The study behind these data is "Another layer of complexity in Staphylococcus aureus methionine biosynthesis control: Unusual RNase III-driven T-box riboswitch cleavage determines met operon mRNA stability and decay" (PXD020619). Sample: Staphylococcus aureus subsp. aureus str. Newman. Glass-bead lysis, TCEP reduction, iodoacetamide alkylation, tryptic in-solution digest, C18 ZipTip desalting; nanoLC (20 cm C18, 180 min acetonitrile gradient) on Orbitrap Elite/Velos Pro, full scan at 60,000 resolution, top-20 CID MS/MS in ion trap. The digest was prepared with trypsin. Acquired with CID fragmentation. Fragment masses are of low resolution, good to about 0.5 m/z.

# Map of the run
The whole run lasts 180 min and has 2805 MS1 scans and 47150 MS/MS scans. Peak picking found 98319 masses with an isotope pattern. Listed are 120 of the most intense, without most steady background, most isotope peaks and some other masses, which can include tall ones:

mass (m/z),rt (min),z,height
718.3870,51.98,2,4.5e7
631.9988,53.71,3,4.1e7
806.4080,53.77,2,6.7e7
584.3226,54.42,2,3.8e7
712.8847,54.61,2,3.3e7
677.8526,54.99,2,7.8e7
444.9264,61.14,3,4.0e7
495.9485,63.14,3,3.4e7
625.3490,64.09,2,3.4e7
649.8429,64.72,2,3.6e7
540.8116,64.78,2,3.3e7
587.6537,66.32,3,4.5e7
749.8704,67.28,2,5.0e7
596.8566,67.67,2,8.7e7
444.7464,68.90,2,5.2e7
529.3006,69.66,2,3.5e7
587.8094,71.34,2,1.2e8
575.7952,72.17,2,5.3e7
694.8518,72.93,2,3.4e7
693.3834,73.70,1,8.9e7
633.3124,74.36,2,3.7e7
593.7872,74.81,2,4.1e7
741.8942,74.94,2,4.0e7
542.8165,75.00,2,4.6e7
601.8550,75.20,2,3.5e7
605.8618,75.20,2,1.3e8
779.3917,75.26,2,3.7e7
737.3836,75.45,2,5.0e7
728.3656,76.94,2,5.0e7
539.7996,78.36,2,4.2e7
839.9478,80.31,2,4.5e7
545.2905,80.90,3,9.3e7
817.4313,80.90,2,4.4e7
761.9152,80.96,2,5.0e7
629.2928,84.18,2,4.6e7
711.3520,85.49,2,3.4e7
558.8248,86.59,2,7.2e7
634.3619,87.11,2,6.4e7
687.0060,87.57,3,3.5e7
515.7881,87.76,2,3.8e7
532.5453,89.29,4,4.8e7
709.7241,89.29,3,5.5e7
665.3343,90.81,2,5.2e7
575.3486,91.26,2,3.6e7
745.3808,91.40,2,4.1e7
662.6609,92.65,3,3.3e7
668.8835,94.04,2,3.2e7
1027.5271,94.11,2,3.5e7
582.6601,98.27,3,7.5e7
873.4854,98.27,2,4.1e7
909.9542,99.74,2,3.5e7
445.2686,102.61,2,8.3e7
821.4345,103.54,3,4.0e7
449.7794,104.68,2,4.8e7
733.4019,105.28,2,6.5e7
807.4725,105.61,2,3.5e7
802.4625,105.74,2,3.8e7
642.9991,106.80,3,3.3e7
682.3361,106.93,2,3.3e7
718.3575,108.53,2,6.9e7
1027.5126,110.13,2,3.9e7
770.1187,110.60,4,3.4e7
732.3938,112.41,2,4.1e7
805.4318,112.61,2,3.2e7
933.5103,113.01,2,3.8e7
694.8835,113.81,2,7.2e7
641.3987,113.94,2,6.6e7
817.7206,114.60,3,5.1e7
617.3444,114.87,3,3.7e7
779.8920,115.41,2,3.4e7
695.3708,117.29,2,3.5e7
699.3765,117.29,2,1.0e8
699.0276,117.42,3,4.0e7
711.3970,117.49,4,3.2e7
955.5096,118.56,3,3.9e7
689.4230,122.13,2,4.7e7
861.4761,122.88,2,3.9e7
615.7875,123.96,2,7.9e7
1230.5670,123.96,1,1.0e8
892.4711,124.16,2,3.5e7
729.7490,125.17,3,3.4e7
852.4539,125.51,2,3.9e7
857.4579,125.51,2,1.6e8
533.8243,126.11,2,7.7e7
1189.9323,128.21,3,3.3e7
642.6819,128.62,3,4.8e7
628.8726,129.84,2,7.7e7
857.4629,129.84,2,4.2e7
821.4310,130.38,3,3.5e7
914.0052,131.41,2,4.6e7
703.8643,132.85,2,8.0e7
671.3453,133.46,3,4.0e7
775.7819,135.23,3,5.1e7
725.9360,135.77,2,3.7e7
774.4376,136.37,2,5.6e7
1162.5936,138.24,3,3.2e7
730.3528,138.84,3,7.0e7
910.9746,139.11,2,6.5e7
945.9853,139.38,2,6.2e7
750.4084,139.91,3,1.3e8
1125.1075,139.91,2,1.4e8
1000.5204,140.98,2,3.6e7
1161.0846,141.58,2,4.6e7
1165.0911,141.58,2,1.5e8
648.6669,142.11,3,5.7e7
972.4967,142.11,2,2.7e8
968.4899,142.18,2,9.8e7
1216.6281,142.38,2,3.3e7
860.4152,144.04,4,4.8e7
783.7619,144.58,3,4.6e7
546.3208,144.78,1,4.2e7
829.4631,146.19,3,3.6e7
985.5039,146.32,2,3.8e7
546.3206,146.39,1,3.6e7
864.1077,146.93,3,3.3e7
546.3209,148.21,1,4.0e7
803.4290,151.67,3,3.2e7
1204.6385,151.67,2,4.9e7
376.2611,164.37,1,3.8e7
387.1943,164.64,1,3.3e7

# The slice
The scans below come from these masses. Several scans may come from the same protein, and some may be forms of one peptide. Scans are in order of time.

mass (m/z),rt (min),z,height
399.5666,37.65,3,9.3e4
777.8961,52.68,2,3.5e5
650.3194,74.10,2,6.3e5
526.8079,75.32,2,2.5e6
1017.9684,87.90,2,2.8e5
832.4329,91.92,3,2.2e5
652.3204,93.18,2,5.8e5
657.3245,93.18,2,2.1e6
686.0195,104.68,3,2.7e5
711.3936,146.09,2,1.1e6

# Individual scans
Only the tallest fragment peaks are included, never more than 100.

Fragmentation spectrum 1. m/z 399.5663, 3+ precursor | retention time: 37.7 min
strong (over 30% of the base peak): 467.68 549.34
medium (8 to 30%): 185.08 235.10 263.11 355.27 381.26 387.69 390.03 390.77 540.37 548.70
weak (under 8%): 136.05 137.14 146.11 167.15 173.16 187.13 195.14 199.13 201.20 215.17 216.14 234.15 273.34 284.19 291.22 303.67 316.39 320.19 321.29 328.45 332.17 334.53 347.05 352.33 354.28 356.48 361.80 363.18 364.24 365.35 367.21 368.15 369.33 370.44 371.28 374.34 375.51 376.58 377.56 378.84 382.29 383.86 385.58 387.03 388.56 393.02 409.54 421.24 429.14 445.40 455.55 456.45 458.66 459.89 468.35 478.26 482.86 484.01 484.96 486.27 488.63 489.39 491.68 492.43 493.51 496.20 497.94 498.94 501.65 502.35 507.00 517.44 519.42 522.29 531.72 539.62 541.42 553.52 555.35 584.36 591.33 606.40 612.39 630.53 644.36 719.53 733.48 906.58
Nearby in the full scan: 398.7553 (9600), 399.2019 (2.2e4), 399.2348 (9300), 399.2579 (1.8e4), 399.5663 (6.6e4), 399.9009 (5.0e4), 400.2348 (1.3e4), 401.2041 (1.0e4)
Possible peptides:
1) VYSQISIDK(+8)K(+8) - 0.95
Protein: Dephospho-CoA kinase (coaE, P63830)
Marked peaks:
136.05: immonium Y
235.10: a2
263.11: b2
291.22: y2
303.67: y5²⁺
387.69: b7-H2O²⁺ or b7-NH3²⁺
467.68: y8²⁺
478.26: b4
519.42: y4
540.37: y9-H2O²⁺
549.34: y9²⁺
591.33: b5
606.40: y5
906.58: b8

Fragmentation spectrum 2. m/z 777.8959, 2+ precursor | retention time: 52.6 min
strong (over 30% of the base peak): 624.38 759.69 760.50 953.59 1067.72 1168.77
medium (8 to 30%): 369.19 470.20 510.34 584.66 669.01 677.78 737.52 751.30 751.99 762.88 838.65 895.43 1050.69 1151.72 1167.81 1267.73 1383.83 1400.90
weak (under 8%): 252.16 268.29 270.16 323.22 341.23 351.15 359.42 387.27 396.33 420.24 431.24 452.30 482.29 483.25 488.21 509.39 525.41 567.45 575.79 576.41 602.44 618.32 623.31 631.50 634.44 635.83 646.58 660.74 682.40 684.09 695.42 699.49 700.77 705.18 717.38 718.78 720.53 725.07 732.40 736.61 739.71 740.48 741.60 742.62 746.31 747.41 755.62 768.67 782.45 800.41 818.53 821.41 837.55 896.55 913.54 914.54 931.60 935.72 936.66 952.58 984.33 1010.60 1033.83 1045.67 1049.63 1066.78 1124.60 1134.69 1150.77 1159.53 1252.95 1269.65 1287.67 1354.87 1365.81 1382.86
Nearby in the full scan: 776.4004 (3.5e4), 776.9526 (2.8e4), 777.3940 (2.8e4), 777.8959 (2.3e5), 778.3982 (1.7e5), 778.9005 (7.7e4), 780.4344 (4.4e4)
Possible peptides:
1) EASVTNDTLNNQIK(+8) - 0.99
Protein: D-aminoacyl-tRNA deacylase (dtd, A6QHH5)
Marked peaks:
268.29: y2
270.16: b3-H2O
369.19: b4-H2O
387.27: b4
396.33: y3
470.20: b5-H2O
488.21: b5
510.34: y4
602.44: b6
624.38: y5
669.01: y12-H2O²⁺
677.78: y12²⁺
699.49: b7-H2O
717.38: b7
720.53: y6-NH3
737.52: y6
800.41: b8-H2O
818.53: b8
838.65: y7
913.54: b9-H2O
914.54: b9-NH3
931.60: b9
953.59: y8
1045.67: b10
1049.63: y9-H2O
1050.69: y9-NH3
1067.72: y9
1151.72: y10-NH3
1159.53: b11
1168.77: y10
1267.73: y11
1269.65: b12-H2O
1287.67: b12
1354.87: y12
1382.86: b13-H2O
1383.83: b13-NH3
1400.90: b13

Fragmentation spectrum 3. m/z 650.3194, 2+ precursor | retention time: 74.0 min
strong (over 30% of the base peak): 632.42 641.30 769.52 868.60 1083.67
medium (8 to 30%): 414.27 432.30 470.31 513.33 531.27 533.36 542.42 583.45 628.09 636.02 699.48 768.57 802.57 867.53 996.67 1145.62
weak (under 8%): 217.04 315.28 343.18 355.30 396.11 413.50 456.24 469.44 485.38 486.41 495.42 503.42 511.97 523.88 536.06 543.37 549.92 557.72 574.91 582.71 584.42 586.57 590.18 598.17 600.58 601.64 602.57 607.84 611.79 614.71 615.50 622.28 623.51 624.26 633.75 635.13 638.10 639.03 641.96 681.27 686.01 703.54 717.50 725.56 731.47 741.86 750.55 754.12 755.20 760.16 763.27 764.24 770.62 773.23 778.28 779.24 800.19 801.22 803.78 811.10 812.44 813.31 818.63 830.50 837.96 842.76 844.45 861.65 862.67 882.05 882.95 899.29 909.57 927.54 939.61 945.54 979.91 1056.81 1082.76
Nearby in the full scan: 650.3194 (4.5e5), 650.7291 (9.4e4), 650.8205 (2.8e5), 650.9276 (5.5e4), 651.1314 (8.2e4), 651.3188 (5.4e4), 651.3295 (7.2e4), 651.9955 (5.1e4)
Possible peptides:
1) SESGAVWLDAEK(+8) - 0.99
Protein: Tyrosine--tRNA ligase (tyrS, A6QHR2)
Marked peaks:
343.18: b4-H2O
355.30: y3
414.27: b5-H2O
432.30: b5
470.31: y4
513.33: b6-H2O
531.27: b6
533.36: y10-H2O²⁺
542.42: y10²⁺
583.45: y5
584.42: y5 M+1
641.30: parent-H2O²⁺
699.48: b7-H2O
717.50: b7
769.52: y6
770.62: y6 M+1
802.57: a8
812.44: b8-H2O
813.31: b8-H2O M+1
830.50: b8
868.60: y7
927.54: b9-H2O
939.61: y8
945.54: b9
996.67: y9
1083.67: y10
1145.62: b11

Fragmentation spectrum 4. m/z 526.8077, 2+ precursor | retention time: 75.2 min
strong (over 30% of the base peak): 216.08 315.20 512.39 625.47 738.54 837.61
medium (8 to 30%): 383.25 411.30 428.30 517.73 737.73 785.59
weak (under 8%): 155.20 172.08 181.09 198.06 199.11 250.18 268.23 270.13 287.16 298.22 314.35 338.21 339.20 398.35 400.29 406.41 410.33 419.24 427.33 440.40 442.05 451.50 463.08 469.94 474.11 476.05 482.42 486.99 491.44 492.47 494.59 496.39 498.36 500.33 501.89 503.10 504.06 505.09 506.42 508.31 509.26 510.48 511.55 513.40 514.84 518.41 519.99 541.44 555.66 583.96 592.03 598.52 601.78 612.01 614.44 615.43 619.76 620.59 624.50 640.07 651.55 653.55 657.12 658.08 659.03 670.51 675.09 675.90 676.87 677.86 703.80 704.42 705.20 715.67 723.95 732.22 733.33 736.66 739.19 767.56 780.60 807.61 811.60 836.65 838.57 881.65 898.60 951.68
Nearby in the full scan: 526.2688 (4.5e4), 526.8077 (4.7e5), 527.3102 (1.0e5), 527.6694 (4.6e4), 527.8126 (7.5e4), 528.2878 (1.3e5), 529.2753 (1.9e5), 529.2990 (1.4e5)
Possible peptides:
1) TNVLIEDLK(+8) - 0.99
Protein: Tyrosine--tRNA ligase (tyrS, A6QHR2)
Marked peaks:
216.08: b2
268.23: y2
287.16: a3
315.20: b3
383.25: y3
400.29: a4
410.33: b4-H2O
411.30: b4-NH3
428.30: b4
512.39: y4
513.40: y4 M+1
517.73: parent-H2O²⁺
541.44: b5
625.47: y5
670.51: b6
738.54: y6
785.59: b7
837.61: y7
838.57: y7 M+1
898.60: b8

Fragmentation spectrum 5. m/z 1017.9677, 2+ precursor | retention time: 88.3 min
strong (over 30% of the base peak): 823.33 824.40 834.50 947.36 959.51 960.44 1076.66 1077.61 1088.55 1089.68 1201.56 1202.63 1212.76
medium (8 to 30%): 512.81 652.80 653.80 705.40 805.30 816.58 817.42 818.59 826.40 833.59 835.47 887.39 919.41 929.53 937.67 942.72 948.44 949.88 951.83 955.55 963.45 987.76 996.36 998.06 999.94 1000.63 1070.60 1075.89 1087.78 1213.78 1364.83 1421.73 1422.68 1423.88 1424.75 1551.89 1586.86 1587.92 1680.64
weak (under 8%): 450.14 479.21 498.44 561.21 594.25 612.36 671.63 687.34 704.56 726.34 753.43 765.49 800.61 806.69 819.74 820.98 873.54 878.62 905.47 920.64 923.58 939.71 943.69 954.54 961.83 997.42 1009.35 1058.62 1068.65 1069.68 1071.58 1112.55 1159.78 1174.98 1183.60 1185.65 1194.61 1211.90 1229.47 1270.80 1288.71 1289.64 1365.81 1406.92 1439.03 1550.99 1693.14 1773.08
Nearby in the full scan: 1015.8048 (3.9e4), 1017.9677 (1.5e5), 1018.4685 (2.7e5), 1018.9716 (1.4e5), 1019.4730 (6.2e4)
Possible peptides:
1) LLEEEGYIEK(+8)PNYGEED - 0.99
Protein: Dephospho-CoA kinase (coaE, P63830)
Marked peaks:
594.25: y5-H2O
612.36: y5
726.34: y6
805.30: y7-H2O
816.58: b7-H2O
823.33: y7
824.40: y7 M+1
834.50: b7
835.47: b7 M+1
929.53: b8-H2O
947.36: b8
948.44: b8 M+1
951.83: b16²⁺
959.51: y8
960.44: y8 M+1
1058.62: b9-H2O
1070.60: y9-H2O
1076.66: b9
1077.61: b9 M+1
1088.55: y9
1089.68: y9 M+1
1183.60: y10-H2O
1194.61: b10-H2O
1201.56: y10
1202.63: y10 M+1
1212.76: b10
1213.78: b10 M+1
1364.83: y11
1365.81: y11 M+1
1406.92: b12-NH3
1421.73: y12
1422.68: y12 M+1
1586.86: b13
1773.08: b15

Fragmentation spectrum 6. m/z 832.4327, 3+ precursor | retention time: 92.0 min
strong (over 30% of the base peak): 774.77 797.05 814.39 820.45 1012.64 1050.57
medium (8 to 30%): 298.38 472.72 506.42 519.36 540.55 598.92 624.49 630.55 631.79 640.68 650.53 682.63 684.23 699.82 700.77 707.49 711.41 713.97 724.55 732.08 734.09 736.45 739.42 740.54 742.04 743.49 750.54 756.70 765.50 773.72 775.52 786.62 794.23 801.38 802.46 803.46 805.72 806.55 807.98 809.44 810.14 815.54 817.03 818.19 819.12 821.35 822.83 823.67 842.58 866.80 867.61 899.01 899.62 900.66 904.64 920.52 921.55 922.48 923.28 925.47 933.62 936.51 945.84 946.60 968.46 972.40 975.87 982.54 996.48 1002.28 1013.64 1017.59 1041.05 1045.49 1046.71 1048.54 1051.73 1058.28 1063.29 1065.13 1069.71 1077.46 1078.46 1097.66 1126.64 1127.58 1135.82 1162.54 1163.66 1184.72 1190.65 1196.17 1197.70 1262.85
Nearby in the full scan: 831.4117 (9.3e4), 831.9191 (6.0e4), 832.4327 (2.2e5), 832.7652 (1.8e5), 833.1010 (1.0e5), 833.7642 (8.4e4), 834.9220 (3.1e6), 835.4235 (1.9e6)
Possible peptides:
1) K(+8)GYC(cam)LLVGIGQNSTEQDADVIAK(+8) - 0.99
Protein: D-aminoacyl-tRNA deacylase (dtd, A6QHH5)
Marked peaks:
624.49: y6
713.97: y13²⁺
739.42: y7
743.49: b6
750.54: b14²⁺
842.58: b7
867.61: y8
899.62: b8
933.62: y18²⁺
936.51: b17²⁺
996.48: y9
1012.64: b9
1013.64: b9 M+1
1069.71: b10
1097.66: y10
1135.82: b21²⁺
1184.72: y11
1197.70: b11

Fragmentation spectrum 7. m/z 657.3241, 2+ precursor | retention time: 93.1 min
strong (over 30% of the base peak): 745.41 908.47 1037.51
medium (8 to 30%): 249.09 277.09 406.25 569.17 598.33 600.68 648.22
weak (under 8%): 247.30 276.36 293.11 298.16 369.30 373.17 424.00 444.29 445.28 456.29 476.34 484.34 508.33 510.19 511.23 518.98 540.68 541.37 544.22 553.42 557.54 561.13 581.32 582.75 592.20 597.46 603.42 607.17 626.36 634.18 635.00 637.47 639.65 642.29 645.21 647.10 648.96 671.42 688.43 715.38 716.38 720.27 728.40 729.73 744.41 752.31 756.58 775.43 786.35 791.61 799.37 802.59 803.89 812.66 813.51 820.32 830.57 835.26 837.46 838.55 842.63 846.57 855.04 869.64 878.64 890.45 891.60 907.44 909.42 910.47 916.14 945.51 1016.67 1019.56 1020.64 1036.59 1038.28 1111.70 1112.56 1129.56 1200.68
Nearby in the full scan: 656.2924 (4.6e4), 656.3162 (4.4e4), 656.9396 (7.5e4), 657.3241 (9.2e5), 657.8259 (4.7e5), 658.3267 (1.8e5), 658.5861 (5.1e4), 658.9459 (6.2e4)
Possible peptides:
1) IYEYFNDALR(+10) - 0.99
Protein: D-aminoacyl-tRNA deacylase (dtd, A6QHH5)
Marked peaks:
249.09: a2
277.09: b2
298.16: y2
369.30: y3
373.17: y6²⁺
406.25: b3
484.34: y4
541.37: a4
569.17: b4
598.33: y5
600.68: y9²⁺
648.22: parent-H2O²⁺
688.43: a5
716.38: b5
745.41: y6
908.47: y7
909.42: y7 M+1
945.51: b7
1019.56: y8-H2O
1020.64: y8-H2O M+1
1037.51: y8
1129.56: b9
1200.68: y9

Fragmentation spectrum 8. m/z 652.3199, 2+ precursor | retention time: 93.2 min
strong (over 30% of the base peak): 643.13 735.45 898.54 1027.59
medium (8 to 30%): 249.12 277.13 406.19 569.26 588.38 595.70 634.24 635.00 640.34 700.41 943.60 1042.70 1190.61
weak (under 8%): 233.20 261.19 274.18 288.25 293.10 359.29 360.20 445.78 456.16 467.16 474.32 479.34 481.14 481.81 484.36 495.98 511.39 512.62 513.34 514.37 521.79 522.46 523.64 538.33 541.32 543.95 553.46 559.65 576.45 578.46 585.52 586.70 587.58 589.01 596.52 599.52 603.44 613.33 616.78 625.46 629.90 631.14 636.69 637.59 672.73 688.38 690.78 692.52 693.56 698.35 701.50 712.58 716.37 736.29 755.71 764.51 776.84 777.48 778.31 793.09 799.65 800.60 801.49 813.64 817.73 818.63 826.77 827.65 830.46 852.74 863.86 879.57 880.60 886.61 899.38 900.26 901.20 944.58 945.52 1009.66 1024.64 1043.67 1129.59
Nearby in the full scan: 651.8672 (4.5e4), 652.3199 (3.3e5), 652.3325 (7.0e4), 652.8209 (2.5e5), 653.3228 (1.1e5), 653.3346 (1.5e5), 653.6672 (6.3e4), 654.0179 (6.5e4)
Compared with scan 7, the neutral mass is about 10.01 Da lighter. Recurring here: that scan's b2, b3, b4, b5, b7 and b9. Moved by the same mass: that scan's y2 to 288.25, y3 to 359.29, y4 to 474.32, y5 to 588.38, y6 to 735.45.
Possible peptides:
1) IYEYFNDALR - 0.99
Protein: D-aminoacyl-tRNA deacylase (dtd, A6QHH5)
Marked peaks:
249.12: a2
277.13: b2
288.25: y2
359.29: y3
406.19: b3
474.32: y4
541.32: a4
569.26: b4
588.38: y5
595.70: y9²⁺
643.13: parent-H2O²⁺
698.35: b5-H2O
716.37: b5
735.45: y6
736.29: y6 M+1
830.46: b6
898.54: y7
899.38: y7 M+1
945.52: b7
1027.59: y8
1129.59: b9
1190.61: y9

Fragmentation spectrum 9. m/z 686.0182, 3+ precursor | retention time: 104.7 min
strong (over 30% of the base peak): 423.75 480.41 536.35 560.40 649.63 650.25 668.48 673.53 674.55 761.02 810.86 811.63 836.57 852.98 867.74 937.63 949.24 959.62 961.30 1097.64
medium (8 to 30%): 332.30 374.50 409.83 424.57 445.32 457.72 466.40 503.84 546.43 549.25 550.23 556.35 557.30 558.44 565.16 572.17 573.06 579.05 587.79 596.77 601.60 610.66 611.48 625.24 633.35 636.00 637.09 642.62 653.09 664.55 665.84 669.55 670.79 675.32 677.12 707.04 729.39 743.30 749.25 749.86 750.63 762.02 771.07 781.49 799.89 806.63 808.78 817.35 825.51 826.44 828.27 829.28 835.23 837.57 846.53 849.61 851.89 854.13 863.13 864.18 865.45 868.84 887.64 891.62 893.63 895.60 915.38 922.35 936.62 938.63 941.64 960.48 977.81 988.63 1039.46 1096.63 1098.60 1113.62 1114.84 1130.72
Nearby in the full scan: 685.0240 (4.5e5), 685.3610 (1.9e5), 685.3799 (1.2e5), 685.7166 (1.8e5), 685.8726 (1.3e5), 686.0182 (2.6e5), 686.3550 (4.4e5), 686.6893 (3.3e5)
Possible peptides:
1) K(+8)FDHPNVIC(cam)TYDLLFR(+10) - 0.99
Protein: 2-succinyl-5-enolpyruvyl-6-hydroxy-3-cyclohexene-1-carboxylate synthase (menD, A6QFQ3)
Marked peaks:
332.30: y2
423.75: b7²⁺
445.32: y3
480.41: b8²⁺
536.35: b4
558.44: y4
560.40: b9²⁺
633.35: b5
673.53: y5
761.02: y12²⁺
806.63: b13²⁺
836.57: y6
837.57: y6 M+1
846.53: b7
863.13: b14²⁺
936.62: b15²⁺
937.63: y7
938.63: y7 M+1
959.62: b8
1097.64: y8
1098.60: y8 M+1

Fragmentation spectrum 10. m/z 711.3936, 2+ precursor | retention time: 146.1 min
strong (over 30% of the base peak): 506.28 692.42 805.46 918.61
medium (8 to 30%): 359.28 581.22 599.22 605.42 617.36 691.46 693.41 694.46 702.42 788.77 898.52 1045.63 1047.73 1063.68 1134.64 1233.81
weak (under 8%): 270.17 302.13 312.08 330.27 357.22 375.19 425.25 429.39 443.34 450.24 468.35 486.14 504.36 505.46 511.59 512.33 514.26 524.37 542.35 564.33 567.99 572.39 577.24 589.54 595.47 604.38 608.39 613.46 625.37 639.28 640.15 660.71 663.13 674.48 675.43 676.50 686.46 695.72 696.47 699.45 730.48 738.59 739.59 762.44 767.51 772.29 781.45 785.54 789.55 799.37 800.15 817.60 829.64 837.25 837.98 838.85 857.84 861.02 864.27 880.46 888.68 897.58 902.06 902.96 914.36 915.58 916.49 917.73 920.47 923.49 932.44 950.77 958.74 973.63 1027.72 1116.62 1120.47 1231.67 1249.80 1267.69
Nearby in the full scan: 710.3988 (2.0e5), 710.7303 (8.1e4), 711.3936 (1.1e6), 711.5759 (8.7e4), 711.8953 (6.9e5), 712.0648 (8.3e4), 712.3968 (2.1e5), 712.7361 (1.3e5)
Possible peptides:
1) STVSELLSVFGFK(+8) - 0.99
Protein: Dephospho-CoA kinase (coaE, P63830)
Marked peaks:
270.17: b3-H2O
357.22: b4-H2O
359.28: y3
375.19: b4
504.36: b5
506.28: y4
599.22: b6-H2O
605.42: y5
617.36: b6
674.48: y6-H2O
675.43: y6-NH3
692.42: y6
693.41: y6 M+1
730.48: b7
799.37: b8-H2O
805.46: y7
817.60: b8
898.52: b9-H2O
916.49: b9
918.61: y8
1045.63: b10-H2O
1047.73: y9
1063.68: b10
1116.62: y10-H2O
1134.64: y10
1233.81: y11
1267.69: b12

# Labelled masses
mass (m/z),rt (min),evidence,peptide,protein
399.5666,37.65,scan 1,VYSQISIDK(+8)K(+8),coaE
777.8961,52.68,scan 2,EASVTNDTLNNQIK(+8),dtd
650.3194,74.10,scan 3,SESGAVWLDAEK(+8),tyrS
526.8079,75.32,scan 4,TNVLIEDLK(+8),tyrS
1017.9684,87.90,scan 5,LLEEEGYIEK(+8)PNYGEED,coaE
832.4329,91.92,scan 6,K(+8)GYC(cam)LLVGIGQNSTEQDADVIAK(+8),dtd
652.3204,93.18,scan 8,IYEYFNDALR,dtd
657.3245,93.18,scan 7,IYEYFNDALR(+10),dtd
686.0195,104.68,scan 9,K(+8)FDHPNVIC(cam)TYDLLFR(+10),menD
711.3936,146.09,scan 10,STVSELLSVFGFK(+8),coaE

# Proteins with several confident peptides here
- Scans 1, 5 and 10: 3 peptides of Dephospho-CoA kinase (coaE, P63830). These scans cover residues 16-28, 158-167 and 191-207 of its 207 residues.
- Scans 2, 6, 7 and 8: 3 peptides of D-aminoacyl-tRNA deacylase (dtd, A6QHH5). These scans cover residues 10-46 and 104-113 of its 150 residues.
- Scans 3 and 4: 2 peptides of Tyrosine--tRNA ligase (tyrS, A6QHR2). These scans cover residues 2-10 and 235-246 of its 420 residues.